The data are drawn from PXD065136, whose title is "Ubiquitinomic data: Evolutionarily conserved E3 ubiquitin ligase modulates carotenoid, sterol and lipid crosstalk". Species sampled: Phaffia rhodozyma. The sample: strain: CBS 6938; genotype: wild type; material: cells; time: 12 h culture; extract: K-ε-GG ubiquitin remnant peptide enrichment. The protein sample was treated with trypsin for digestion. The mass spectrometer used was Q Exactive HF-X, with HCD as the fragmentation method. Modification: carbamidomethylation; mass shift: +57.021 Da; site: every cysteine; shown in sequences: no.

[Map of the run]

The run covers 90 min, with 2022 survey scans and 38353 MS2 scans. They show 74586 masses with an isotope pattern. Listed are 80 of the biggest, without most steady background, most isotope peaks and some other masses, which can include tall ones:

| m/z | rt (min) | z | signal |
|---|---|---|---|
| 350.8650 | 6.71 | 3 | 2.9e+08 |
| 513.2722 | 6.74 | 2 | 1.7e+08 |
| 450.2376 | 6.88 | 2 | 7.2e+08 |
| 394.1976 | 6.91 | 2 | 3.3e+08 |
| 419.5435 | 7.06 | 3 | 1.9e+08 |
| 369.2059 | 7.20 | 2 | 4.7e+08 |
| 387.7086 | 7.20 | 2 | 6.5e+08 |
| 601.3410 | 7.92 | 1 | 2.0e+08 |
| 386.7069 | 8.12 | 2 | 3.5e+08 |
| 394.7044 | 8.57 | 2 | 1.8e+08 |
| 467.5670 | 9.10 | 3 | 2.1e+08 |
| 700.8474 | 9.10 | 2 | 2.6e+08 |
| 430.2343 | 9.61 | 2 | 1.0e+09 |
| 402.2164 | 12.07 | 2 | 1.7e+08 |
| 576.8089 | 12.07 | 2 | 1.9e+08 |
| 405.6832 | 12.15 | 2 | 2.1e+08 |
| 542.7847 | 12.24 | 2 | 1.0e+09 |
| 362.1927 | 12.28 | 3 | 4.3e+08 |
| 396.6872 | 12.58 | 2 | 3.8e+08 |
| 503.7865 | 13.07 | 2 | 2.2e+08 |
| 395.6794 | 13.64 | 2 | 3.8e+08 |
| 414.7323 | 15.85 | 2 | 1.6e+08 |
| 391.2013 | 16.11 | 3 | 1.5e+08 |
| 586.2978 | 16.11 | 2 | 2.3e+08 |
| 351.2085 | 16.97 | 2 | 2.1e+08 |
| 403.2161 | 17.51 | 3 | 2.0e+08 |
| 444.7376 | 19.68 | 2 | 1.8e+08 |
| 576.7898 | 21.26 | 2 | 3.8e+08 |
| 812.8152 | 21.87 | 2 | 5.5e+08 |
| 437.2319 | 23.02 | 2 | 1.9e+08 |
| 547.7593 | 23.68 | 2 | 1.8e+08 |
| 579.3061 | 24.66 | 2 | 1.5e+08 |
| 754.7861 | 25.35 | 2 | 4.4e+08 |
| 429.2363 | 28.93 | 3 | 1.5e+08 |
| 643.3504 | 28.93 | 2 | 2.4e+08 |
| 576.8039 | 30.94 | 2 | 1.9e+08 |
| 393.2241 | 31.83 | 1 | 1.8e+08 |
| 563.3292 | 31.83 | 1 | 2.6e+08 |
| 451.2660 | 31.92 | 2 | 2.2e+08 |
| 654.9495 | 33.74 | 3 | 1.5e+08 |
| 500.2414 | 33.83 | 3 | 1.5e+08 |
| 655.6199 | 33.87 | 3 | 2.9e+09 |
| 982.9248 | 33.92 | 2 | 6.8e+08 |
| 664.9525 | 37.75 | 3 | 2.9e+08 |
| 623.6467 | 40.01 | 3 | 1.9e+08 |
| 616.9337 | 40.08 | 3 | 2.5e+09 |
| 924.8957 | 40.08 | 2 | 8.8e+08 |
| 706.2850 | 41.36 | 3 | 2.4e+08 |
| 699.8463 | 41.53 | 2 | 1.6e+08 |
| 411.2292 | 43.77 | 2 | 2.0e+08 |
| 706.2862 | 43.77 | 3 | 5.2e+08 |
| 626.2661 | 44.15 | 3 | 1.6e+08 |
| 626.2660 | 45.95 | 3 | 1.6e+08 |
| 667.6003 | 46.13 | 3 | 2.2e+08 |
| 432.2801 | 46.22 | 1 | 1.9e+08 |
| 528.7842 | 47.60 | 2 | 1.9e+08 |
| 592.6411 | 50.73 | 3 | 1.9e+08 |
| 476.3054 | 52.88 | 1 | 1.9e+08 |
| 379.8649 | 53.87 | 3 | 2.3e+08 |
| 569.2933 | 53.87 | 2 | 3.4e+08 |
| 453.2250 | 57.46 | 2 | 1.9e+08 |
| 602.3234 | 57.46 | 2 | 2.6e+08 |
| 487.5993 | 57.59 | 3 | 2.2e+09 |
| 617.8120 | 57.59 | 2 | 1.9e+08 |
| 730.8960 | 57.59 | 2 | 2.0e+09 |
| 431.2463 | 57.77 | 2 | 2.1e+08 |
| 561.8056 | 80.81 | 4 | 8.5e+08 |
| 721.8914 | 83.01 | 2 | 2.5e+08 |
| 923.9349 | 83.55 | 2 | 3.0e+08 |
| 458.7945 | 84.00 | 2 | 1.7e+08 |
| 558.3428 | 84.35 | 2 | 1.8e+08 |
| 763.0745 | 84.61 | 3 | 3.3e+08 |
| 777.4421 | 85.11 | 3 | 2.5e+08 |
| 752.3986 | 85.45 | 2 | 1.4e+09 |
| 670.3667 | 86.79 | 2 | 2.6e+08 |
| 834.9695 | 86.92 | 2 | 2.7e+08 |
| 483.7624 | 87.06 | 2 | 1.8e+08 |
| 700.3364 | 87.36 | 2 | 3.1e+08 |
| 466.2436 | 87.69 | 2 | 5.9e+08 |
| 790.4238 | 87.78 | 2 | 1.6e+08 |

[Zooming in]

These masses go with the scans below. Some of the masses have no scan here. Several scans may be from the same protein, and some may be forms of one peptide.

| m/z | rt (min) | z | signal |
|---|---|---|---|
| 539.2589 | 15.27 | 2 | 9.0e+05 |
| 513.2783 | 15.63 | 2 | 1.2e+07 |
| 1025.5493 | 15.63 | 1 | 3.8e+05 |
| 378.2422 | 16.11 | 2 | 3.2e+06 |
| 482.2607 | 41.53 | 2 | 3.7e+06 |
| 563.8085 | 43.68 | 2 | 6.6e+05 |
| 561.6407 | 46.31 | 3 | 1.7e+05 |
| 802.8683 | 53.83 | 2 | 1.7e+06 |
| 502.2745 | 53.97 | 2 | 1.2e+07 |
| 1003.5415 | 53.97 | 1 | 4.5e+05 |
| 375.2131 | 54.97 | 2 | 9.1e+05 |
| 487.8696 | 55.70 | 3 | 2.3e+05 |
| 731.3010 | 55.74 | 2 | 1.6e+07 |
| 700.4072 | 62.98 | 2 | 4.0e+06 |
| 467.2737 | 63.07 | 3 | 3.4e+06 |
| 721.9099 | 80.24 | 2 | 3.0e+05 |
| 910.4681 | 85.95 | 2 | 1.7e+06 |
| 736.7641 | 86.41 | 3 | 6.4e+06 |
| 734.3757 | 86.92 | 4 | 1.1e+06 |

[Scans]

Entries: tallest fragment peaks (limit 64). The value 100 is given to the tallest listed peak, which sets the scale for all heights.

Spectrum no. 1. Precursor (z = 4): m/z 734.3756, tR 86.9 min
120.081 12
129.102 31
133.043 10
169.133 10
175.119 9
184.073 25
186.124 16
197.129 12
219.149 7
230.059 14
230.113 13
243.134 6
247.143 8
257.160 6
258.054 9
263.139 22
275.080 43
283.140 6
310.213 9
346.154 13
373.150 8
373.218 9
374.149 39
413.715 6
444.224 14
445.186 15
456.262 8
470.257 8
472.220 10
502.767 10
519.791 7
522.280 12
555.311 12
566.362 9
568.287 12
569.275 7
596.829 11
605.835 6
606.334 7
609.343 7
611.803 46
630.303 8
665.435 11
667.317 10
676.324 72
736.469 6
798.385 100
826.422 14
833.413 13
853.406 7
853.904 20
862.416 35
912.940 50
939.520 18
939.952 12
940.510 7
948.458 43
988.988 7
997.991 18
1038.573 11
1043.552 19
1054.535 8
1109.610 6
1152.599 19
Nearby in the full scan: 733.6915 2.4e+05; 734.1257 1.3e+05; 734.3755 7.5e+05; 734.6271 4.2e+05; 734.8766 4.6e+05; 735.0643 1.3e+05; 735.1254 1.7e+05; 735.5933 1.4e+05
ID: CNVAGKPVIVATQMLESMTYNPRPTR with an M+1 precursor [secure]
From: Pyruvate kinase (A0A0F7SM74, Phaffia rhodozyma)
Fragment matches:
133.043: a1
169.133: int(PV-CO)
175.119: y1
186.124: int(GK)
197.129: int(PV)
230.113: int(TQ)
243.134: int(LE)
257.160: int(AGK)
258.054: b2-NH3
275.080: b2
310.213: int(PVI)
346.154: a3
373.218: y3
374.149: b3
413.715: b8^2
445.186: b4
470.257: b9^2
502.767: y8^2
519.791: b10^2
555.311: b11^2
568.287: y9^2
596.829: b12-H2O^2
605.835: b12^2
606.334: b12^2+i
609.343: y5-NH3
611.803: y10^2
630.303: b6
667.317: y11-H2O^2
676.324: y11^2
798.385: y13^2
826.422: b8
853.406: y14-H2O^2
853.904: y14-NH3^2
862.416: y14^2
912.940: y15^2
939.952: y16-NH3^2
948.458: y16^2
988.988: y17-H2O^2
997.991: y17^2
1038.573: b10
1054.535: y18^2
1109.610: b11
1152.599: y20^2

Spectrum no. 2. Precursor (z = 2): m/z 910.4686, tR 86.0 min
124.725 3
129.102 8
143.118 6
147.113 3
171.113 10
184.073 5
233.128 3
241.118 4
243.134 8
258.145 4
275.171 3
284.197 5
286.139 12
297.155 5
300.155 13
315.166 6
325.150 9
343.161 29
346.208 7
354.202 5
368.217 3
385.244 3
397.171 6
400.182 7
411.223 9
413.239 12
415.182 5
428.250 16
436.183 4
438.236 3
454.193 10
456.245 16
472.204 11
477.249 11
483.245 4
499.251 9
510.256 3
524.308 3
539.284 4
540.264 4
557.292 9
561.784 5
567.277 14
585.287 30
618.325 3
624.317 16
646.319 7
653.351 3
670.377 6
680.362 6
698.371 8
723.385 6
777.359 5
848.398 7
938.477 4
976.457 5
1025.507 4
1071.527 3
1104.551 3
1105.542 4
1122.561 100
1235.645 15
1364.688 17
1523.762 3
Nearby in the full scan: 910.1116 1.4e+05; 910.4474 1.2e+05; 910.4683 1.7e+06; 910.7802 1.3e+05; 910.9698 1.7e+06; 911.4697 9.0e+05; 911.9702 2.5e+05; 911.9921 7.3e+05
ID: GDLGIEIPSSQVFMAQK [secure]
From: Pyruvate kinase (A0A0F7SM74, Phaffia rhodozyma)
Fragment matches:
129.102: y1-H2O
143.118: int(LG-CO)
147.113: y1
171.113: int(LG)
243.134: int(IE)
258.145: a3
275.171: y2
284.197: int(LGI)
286.139: b3
300.155: int(GIE)
315.166: a4
325.150: b4-H2O
343.161: b4
346.208: y3
400.182: int(PSSQ)
413.239: int(LGIE)
428.250: a5
438.236: b5-H2O
456.245: b5
477.249: y4
499.251: int(PSSQV)
557.292: a6
561.784: y10^2
567.277: b6-H2O
585.287: b6
618.325: y11^2
624.317: y5
646.319: int(PSSQVF)
670.377: a7
680.362: b7-H2O
698.371: b7
723.385: y6
938.477: y8
1025.507: y9
1104.551: y10-H2O
1105.542: y10-NH3
1122.561: y10
1235.645: y11
1364.688: y12

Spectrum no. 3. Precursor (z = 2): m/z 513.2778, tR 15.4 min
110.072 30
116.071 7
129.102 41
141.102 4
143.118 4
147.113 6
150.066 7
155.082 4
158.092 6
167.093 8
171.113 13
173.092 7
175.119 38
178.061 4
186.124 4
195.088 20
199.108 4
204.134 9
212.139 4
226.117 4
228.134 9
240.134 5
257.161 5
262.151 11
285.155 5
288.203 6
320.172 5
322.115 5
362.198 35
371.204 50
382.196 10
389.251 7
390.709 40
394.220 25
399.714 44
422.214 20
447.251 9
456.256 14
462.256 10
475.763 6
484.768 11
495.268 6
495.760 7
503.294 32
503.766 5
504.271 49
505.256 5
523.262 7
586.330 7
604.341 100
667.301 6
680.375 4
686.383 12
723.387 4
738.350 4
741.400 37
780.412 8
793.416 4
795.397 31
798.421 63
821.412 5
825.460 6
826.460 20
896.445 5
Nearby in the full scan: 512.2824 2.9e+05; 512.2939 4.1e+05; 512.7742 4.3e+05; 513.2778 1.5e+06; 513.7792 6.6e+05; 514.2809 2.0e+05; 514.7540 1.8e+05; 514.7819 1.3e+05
ID: GGLGHTNTLR [secure]
From: Pyruvate kinase (A0A0F7SM74, Phaffia rhodozyma)
Fragment matches:
110.072: imm H
143.118: int(GL-CO)
158.092: y1-NH3
167.093: int(GH-CO)
171.113: int(GL)
175.119: y1
195.088: int(GH)
228.134: b3
257.161: a4
285.155: b4
288.203: y2
362.198: y6-H2O^2
371.204: y6^2
389.251: y3
390.709: y7-H2O^2
394.220: a5
399.714: y7^2
422.214: b5
447.251: y8-H2O^2
456.256: y8^2
475.763: y9-H2O^2
484.768: y9^2
495.268: a6
503.294: y4
504.271: parent-H2O^2
505.256: b6-H2O
523.262: b6
586.330: y5-H2O
604.341: y5
723.387: y6-H2O
738.350: b8
741.400: y6
780.412: y7-H2O
798.421: y7

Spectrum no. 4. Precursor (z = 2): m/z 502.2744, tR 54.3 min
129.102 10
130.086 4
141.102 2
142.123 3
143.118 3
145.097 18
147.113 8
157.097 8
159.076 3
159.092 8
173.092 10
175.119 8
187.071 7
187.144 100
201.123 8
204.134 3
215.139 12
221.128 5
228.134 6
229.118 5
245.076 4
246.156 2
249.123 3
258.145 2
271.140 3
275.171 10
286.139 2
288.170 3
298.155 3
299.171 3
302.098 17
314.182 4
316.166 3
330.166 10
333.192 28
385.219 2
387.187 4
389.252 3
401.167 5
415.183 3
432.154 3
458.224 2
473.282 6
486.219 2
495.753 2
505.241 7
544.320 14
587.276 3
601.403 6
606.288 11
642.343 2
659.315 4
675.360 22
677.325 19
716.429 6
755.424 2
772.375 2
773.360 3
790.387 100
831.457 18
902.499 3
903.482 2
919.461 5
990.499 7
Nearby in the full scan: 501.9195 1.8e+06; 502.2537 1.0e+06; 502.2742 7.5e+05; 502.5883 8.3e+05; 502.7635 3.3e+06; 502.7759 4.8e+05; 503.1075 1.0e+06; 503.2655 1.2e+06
ID: TADDVLTIR [probable]
From: Pyruvate kinase (A0A0F7SM74, Phaffia rhodozyma)
Fragment matches:
145.097: a2
173.092: b2
175.119: y1
389.252: y3
601.403: y5
716.429: y6
831.457: y7
902.499: y8
Probable co-eluting peptide: TIDMANIAR/2 at m/z 502.76, with b2 215.139, y2 246.156, b3 330.166, y4 473.282, y5 544.320, y6 675.360, y7 790.387

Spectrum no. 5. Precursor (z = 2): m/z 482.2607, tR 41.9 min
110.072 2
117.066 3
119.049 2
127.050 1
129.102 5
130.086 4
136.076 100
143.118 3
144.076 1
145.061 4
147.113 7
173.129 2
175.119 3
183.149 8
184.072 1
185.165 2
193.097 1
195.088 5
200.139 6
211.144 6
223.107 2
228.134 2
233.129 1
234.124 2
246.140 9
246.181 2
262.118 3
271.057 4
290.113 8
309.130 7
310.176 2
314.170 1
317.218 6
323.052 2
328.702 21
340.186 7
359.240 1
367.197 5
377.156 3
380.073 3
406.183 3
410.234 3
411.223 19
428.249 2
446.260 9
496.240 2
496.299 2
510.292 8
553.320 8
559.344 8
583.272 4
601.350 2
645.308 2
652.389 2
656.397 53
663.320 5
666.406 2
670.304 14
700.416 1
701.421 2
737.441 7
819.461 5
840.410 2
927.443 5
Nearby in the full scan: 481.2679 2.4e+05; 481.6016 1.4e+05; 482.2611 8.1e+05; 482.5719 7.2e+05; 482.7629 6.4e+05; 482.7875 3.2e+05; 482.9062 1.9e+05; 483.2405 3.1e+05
ID: GSYPIEAVK [secure]
From: Pyruvate kinase (A0A0F7SM74, Phaffia rhodozyma)
Fragment matches:
117.066: a2
127.050: b2-H2O
129.102: y1-H2O
130.086: y1-NH3
136.076: imm Y
145.061: b2
147.113: y1
183.149: int(PI-CO)
211.144: int(PI)
246.181: y2
290.113: b3-H2O
314.170: int(IEA)
317.218: y3
328.702: y6^2
340.186: int(PIE)
410.234: y7^2
411.223: int(PIEA)
428.249: y4-H2O
446.260: y4
510.292: int(PIEAV)
559.344: y5
656.397: y6
819.461: y7
Probable co-eluting peptide: GHNPISGISSEGYK/3 at m/z 482.57, with b2 195.088, b3 309.130, y2 310.176, y3 367.197, b4 406.183, y4 496.240, y5 583.272, b7 663.320, y6 670.304, y8 840.410, y9 927.443

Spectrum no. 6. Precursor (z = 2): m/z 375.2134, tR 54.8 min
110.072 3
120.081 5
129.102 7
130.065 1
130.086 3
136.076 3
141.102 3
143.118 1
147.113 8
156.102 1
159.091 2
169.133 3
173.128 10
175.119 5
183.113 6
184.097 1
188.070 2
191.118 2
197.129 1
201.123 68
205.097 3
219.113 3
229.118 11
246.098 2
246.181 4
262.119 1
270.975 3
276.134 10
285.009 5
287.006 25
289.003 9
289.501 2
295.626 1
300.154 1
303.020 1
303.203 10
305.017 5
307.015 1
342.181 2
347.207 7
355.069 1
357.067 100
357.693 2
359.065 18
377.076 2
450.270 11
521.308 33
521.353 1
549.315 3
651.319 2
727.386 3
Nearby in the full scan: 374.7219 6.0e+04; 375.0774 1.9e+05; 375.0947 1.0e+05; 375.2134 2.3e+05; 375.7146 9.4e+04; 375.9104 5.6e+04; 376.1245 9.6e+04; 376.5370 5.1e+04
ID: DLAFGVK [probable]
From: Pyruvate kinase (A0A0F7SM74, Phaffia rhodozyma)
Fragment matches:
120.081: imm F
129.102: y1-H2O
130.086: y1-NH3
147.113: y1
201.123: a2
229.118: b2
246.181: y2
276.134: int(AFG)
300.154: b3
303.203: y3
450.270: y4
521.308: y5

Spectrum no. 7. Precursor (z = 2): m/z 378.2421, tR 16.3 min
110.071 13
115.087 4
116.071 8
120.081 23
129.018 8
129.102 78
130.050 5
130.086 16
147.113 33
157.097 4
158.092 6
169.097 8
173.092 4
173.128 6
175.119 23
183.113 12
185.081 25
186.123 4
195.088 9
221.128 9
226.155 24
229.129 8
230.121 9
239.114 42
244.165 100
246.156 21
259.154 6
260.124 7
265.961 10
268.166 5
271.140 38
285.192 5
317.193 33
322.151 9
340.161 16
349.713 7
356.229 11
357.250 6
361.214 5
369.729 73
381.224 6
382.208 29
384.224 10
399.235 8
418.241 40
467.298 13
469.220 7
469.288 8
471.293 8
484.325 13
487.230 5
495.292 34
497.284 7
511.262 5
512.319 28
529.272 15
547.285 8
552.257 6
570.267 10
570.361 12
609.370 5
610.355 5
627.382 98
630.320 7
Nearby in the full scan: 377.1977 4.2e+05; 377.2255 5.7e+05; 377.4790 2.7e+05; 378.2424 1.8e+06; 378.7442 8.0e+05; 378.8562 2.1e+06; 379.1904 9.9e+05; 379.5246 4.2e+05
ID: KGVNLPK [secure]
From: Pyruvate kinase (A0A0F7SM74, Phaffia rhodozyma)
Fragment matches:
129.102: y1-H2O
130.086: y1-NH3
147.113: y1
157.097: int(GV)
169.097: b2-NH3
186.123: b2
226.155: y2-H2O
244.165: y2
268.166: b3-NH3
271.140: int(GVN)
285.192: b3
357.250: y3
369.729: parent-NH3^2
381.224: b4-H2O
382.208: b4-NH3
384.224: int(GVNL)
399.235: b4
471.293: y4
484.325: a5
495.292: b5-NH3
512.319: b5
570.361: y5
609.370: b6
610.355: y6-NH3
627.382: y6

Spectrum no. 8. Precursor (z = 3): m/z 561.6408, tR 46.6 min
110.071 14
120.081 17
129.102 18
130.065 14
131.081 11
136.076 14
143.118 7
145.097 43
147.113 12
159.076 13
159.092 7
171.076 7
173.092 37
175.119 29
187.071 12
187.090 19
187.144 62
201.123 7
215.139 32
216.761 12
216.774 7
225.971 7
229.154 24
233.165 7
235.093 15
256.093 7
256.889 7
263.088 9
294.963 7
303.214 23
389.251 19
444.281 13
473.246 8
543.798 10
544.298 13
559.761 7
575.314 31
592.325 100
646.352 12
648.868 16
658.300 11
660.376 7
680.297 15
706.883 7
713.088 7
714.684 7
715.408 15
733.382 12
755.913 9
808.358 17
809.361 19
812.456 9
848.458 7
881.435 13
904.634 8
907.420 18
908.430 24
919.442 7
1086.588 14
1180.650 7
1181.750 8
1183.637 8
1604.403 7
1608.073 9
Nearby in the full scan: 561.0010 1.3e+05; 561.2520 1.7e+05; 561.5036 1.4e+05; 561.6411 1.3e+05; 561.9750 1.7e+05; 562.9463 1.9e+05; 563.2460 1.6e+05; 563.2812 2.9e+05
ID: TAVDLPPLSEK[GG]DKR [secure]
From: Pyruvate kinase (A0A0F7SM74, Phaffia rhodozyma)
Fragment matches:
145.097: a2
173.092: b2
175.119: y1
303.214: y2
543.798: y8^2
544.298: y8^2+i
592.325: y9^2
648.868: y10^2
660.376: y4
755.913: y12^2
1086.588: y8
1183.637: y9

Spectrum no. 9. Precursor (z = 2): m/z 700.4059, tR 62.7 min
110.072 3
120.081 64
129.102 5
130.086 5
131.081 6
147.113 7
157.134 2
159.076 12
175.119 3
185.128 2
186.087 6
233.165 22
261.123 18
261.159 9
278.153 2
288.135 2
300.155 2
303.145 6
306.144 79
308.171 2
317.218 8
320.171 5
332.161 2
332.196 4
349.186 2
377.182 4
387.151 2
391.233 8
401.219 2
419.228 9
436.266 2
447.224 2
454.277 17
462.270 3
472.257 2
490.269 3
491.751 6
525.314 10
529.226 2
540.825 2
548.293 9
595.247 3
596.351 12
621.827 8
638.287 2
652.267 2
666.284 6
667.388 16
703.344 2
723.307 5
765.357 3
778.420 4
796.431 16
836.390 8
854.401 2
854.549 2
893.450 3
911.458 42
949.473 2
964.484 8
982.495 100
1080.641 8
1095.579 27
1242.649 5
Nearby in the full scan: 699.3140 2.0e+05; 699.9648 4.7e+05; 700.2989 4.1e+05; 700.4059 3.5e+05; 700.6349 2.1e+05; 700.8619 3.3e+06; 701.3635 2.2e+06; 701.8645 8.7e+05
ID: YRPEAPILVVSR [probable]
From: Pyruvate kinase (A0A0F7SM74, Phaffia rhodozyma)
Fragment matches:
175.119: y1
303.145: b2-NH3
320.171: b2
540.825: y10^2
854.549: y8
1080.641: y10
Probable co-eluting peptide: SAFIADEAAAHGLK/2 at m/z 700.86, with y1 147.113, b2 159.076, b3 306.144, y3 317.218, b4 419.228, y4 454.277, b5 490.269, y5 525.314, y6 596.351, y7 667.388, y8 796.431, y9 911.458, y10 982.495, y11 1095.579, y12 1242.649

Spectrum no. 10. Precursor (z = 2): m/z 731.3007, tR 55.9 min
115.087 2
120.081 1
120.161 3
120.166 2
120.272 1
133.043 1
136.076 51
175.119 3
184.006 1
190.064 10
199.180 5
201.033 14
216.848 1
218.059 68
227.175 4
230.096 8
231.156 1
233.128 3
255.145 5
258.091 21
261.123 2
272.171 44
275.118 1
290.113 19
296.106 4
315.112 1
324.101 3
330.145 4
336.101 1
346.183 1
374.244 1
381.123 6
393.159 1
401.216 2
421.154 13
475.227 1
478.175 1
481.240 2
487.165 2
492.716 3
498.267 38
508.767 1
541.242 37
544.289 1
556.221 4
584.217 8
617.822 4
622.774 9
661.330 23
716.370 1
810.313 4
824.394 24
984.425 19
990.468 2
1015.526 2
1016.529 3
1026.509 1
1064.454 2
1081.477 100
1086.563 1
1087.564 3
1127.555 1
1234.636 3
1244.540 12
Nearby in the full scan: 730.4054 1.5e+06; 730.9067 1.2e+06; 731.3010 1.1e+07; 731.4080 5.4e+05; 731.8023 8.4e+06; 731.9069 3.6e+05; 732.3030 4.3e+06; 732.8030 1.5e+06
ID: GCYPCYYPEPR [secure]
From: Pyruvate kinase (A0A0F7SM74, Phaffia rhodozyma)
Fragment matches:
133.043: imm C(cam)
136.076: imm Y
175.119: y1
190.064: a2
218.059: b2
230.096: int(PC-CO)
233.128: int(YP-CO)
255.145: y2-NH3
258.091: int(PC)
261.123: int(YP)
272.171: y2
296.106: int(CY-CO)
324.101: int(CY)
381.123: b3
401.216: y3
421.154: int(CYP)
478.175: b4
481.240: y4-NH3
487.165: int(CYY)
492.716: y7^2
498.267: y4
541.242: y8^2
584.217: int(YPCY)
622.774: y9^2
661.330: y5
810.313: int(PCYYPE)
824.394: y6
984.425: y7
1064.454: y8-NH3
1081.477: y8
1244.540: y9

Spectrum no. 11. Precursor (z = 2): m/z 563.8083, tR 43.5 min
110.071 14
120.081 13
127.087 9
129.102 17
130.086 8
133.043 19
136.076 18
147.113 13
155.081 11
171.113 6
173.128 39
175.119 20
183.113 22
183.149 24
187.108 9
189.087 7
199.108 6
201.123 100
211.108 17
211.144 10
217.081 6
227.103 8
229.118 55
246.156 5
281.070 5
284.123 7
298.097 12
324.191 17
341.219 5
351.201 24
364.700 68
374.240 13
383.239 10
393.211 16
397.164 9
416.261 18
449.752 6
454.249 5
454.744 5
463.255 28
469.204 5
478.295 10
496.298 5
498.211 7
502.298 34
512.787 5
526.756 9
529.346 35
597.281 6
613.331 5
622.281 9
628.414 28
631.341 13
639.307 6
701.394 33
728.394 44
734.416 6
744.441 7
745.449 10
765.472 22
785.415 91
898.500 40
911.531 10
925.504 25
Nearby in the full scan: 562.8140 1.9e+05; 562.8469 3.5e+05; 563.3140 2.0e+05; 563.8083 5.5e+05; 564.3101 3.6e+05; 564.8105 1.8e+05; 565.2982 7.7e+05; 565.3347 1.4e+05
ID: EVLGPEGANIK [secure]
From: Pyruvate kinase (A0A0F7SM74, Phaffia rhodozyma)
Fragment matches:
127.087: int(GP-CO)
129.102: y1-H2O
130.086: y1-NH3
147.113: y1
155.081: int(GP)
171.113: int(LG)
199.108: int(PE-CO)
201.123: a2
211.108: b2-H2O
227.103: int(PE)
229.118: b2
284.123: int(GPE)
324.191: b3-H2O
364.700: y7^2
374.240: y3
393.211: y8^2
449.752: y9^2
469.204: int(PEGAN)
502.298: y5
613.331: y6-H2O
631.341: y6
728.394: y7
785.415: y8
898.500: y9

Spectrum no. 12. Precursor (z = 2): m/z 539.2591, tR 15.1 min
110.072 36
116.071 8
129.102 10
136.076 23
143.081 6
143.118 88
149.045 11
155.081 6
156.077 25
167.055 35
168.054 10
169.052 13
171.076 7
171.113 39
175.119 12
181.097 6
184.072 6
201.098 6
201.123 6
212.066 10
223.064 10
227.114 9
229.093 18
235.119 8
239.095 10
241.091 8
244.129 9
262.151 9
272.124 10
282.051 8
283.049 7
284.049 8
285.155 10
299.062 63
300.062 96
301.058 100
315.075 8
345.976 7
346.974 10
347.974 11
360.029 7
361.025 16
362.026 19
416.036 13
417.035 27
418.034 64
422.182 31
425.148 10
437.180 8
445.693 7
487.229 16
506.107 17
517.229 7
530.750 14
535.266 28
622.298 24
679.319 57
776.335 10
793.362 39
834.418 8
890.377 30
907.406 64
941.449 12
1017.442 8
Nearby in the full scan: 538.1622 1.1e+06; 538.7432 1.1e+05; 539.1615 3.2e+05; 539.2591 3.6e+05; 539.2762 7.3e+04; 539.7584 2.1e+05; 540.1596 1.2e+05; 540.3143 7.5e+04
ID: AVNNGSLCSR [secure]
From: Pyruvate kinase (A0A0F7SM74, Phaffia rhodozyma)
Fragment matches:
143.118: a2
171.113: b2
175.119: y1
262.151: y2
285.155: b3
422.182: y3
445.693: y8-NH3^2
530.750: parent-NH3^2
535.266: y4
622.298: y5
679.319: y6
776.335: y7-NH3
793.362: y7
890.377: y8-NH3
907.406: y8

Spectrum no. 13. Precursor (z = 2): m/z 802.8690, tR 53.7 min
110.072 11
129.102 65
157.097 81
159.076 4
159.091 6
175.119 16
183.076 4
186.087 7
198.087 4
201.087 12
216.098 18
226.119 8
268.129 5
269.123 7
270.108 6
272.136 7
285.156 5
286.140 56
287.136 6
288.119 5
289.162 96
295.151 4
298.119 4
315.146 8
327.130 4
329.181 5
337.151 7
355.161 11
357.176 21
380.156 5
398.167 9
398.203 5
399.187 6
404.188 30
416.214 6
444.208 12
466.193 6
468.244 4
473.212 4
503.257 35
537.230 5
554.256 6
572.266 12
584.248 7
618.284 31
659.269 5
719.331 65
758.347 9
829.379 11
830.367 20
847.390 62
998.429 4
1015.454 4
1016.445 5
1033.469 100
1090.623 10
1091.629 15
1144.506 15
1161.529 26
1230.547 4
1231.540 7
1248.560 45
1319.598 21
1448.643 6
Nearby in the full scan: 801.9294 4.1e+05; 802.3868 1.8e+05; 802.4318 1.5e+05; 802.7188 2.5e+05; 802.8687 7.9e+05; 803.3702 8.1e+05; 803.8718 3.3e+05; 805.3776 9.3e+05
ID: GVEASQWQTDVDNR [secure]
From: Pyruvate kinase (A0A0F7SM74, Phaffia rhodozyma)
Fragment matches:
129.102: a2
157.097: b2
159.076: int(AS)
159.091: imm W
175.119: y1
183.076: int(EA-H2O)
198.087: int(SQ-H2O)
201.087: int(EA)
216.098: int(SQ)
268.129: b3-H2O
269.123: int(ASQ-H2O)
270.108: int(EAS-H2O)
272.136: y2-NH3
286.140: b3
287.136: int(ASQ)
288.119: int(EAS)
289.162: y2
315.146: int(QW)
329.181: a4
357.176: b4
404.188: y3
416.214: a5
444.208: b5
473.212: int(ASQW)
503.257: y4
554.256: b6-H2O
572.266: b6
618.284: y5
719.331: y6
758.347: b7
829.379: y7-H2O
830.367: y7-NH3
847.390: y7
1015.454: y8-H2O
1016.445: y8-NH3
1033.469: y8
1144.506: y9-NH3
1161.529: y9
1230.547: y10-H2O
1231.540: y10-NH3
1248.560: y10
1319.598: y11
1448.643: y12

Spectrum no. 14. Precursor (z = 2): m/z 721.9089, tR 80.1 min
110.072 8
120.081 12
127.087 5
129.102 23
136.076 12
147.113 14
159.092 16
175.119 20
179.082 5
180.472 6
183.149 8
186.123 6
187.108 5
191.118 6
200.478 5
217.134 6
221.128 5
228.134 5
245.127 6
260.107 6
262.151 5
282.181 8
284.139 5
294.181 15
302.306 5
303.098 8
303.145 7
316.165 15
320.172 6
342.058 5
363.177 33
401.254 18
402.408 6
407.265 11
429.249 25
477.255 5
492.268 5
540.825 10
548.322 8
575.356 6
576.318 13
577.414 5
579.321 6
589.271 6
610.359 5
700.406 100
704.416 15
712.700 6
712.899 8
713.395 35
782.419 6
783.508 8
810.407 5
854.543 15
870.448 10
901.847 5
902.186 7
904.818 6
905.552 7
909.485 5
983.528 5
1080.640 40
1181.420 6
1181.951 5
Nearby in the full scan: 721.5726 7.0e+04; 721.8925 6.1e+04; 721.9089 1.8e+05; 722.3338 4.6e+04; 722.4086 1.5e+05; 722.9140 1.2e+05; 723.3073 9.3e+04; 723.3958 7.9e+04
Compared with scan 9, the neutral mass is about 43.01 Da heavier. Shared peaks include that scan's y1, y8, y10 and y10^2. Moved by the same mass: that scan's b2 to 363.177.
ID: [Carbamyl]-YRPEAPILVVSR [probable]
From: Pyruvate kinase (A0A0F7SM74, Phaffia rhodozyma)
Fragment matches:
136.076: imm Y
175.119: y1
179.082: a1
245.127: y2-NH3
262.151: y2
282.181: int(API)
363.177: b2
492.268: b8^2
540.825: y10^2
589.271: b4
610.359: y11-NH3^2
712.899: parent-H2O^2
713.395: parent-NH3^2
783.508: y7
854.543: y8
870.448: b7
983.528: b8
1080.640: y10

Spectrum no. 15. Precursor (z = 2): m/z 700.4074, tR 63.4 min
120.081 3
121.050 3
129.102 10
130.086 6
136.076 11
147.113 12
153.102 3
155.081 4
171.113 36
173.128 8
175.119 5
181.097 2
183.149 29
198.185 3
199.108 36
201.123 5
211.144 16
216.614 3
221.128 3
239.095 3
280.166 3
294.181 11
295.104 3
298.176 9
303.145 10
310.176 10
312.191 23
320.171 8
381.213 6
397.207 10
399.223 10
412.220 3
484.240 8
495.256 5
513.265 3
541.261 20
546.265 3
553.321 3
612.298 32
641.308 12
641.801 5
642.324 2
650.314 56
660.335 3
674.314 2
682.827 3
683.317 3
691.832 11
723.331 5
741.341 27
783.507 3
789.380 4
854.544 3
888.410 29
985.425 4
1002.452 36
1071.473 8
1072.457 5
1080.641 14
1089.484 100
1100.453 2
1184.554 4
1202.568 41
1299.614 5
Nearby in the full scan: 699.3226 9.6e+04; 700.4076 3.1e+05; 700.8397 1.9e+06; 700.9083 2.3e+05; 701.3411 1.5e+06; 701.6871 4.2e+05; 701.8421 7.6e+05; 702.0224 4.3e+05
The same precursor as scan 9. Shared peaks include that scan's b2, y1, y8 and y10.
ID: YRPEAPILVVSR [probable]
From: Pyruvate kinase (A0A0F7SM74, Phaffia rhodozyma)
Fragment matches:
136.076: imm Y
175.119: y1
303.145: b2-NH3
320.171: b2
546.265: b4
783.507: y7
854.544: y8
1080.641: y10
Probable co-eluting peptide: TPLSNFEAGSSYK/2 at m/z 700.84, with y1 147.113, b2 199.108, y2 310.176, b3 312.191, y3 397.207, b4 399.223, y4 484.240, b5 513.265, y5 541.261, y6 612.298, b6 660.335, y7 741.341, b7 789.380, y8 888.410, y9 1002.452, y10 1089.484, y11 1202.568, y12 1299.614

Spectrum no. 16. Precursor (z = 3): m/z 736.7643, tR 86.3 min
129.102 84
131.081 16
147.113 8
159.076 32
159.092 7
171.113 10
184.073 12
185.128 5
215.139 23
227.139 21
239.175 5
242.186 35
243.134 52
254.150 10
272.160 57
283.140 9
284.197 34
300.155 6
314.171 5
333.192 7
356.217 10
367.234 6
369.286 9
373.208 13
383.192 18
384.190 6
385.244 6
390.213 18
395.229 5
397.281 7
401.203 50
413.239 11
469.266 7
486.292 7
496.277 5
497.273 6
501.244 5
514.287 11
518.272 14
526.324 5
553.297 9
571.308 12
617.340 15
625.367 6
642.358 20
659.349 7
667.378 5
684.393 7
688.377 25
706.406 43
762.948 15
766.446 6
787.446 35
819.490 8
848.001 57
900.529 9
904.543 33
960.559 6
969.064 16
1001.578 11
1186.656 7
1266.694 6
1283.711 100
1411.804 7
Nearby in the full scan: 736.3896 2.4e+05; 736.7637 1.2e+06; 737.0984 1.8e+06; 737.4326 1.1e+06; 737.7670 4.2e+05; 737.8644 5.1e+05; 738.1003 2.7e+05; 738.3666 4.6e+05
ID: SALELGIIKPGQTIVAVQGWK [secure]
From: Pyruvate kinase (A0A0F7SM74, Phaffia rhodozyma)
Fragment matches:
129.102: y1-H2O
131.081: a2
147.113: y1
159.076: b2
159.092: imm W
171.113: int(LG)
185.128: int(AL)
215.139: int(TI)
242.186: int(IK)
243.134: int(LE)
254.150: b3-H2O
272.160: b3
283.140: int(PGQ)
284.197: int(LGI)
300.155: int(ELG)
314.171: int(ALE)
333.192: y2
356.217: int(LEL)
373.208: a4
383.192: b4-H2O
384.190: int(PGQT)
385.244: int(TIVA)
390.213: y3
397.281: int(LGII)
401.203: b4
413.239: int(LELG)
486.292: a5
496.277: b5-H2O
497.273: int(PGQTI)
501.244: y4-NH3
514.287: b5
518.272: y4
553.297: b6-H2O
571.308: b6
617.340: y5
642.358: y12^2
684.393: b7
688.377: y6
706.406: y13^2
762.948: y14^2
787.446: y7
819.490: y15^2
848.001: y16^2
900.529: y8
904.543: y17^2
960.559: y18-NH3^2
969.064: y18^2
1001.578: y9
1186.656: y11
1266.694: y12-NH3
1283.711: y12
1411.804: y13

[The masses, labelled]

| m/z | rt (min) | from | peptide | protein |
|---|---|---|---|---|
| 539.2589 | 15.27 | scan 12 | AVNNGSLCSR | Pyruvate kinase (A0A0F7SM74) |
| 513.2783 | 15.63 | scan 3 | GGLGHTNTLR | Pyruvate kinase (A0A0F7SM74) |
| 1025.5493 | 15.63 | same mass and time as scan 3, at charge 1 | GGLGHTNTLR | Pyruvate kinase (A0A0F7SM74) |
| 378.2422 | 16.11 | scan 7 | KGVNLPK | Pyruvate kinase (A0A0F7SM74) |
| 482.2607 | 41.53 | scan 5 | GSYPIEAVK | Pyruvate kinase (A0A0F7SM74) |
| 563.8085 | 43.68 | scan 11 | EVLGPEGANIK | Pyruvate kinase (A0A0F7SM74) |
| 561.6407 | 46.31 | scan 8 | TAVDLPPLSEK[GG]DKR | Pyruvate kinase (A0A0F7SM74) |
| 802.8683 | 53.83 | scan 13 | GVEASQWQTDVDNR | Pyruvate kinase (A0A0F7SM74) |
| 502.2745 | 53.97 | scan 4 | TADDVLTIR | Pyruvate kinase (A0A0F7SM74) |
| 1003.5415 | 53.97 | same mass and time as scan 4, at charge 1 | TADDVLTIR | Pyruvate kinase (A0A0F7SM74) |
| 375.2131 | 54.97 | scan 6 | DLAFGVK | Pyruvate kinase (A0A0F7SM74) |
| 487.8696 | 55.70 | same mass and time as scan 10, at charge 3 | GCYPCYYPEPR | Pyruvate kinase (A0A0F7SM74) |
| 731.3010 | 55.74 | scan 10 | GCYPCYYPEPR | Pyruvate kinase (A0A0F7SM74) |
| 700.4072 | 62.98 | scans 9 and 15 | YRPEAPILVVSR | Pyruvate kinase (A0A0F7SM74) |
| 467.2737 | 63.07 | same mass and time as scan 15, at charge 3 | YRPEAPILVVSR | Pyruvate kinase (A0A0F7SM74) |
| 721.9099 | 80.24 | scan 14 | [Carbamyl]-YRPEAPILVVSR | Pyruvate kinase (A0A0F7SM74) |
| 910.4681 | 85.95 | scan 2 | GDLGIEIPSSQVFMAQK | Pyruvate kinase (A0A0F7SM74) |
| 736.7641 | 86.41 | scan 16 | SALELGIIKPGQTIVAVQGWK | Pyruvate kinase (A0A0F7SM74) |
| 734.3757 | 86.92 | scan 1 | CNVAGKPVIVATQMLESMTYNPRPTR with an M+1 precursor | Pyruvate kinase (A0A0F7SM74) |

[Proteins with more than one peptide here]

- Scans 1, 2, 3, 4, 5, 6, 7, 8, 9, 10, 11, 12, 13, 14, 15 and 16: 14 peptides of Pyruvate kinase (A0A0F7SM74, Phaffia rhodozyma). These scans cover residues 181-218, 231-250, 279-295, 301-326, 352-360, 428-439, 452-476 and 483-513 of its 534 residues.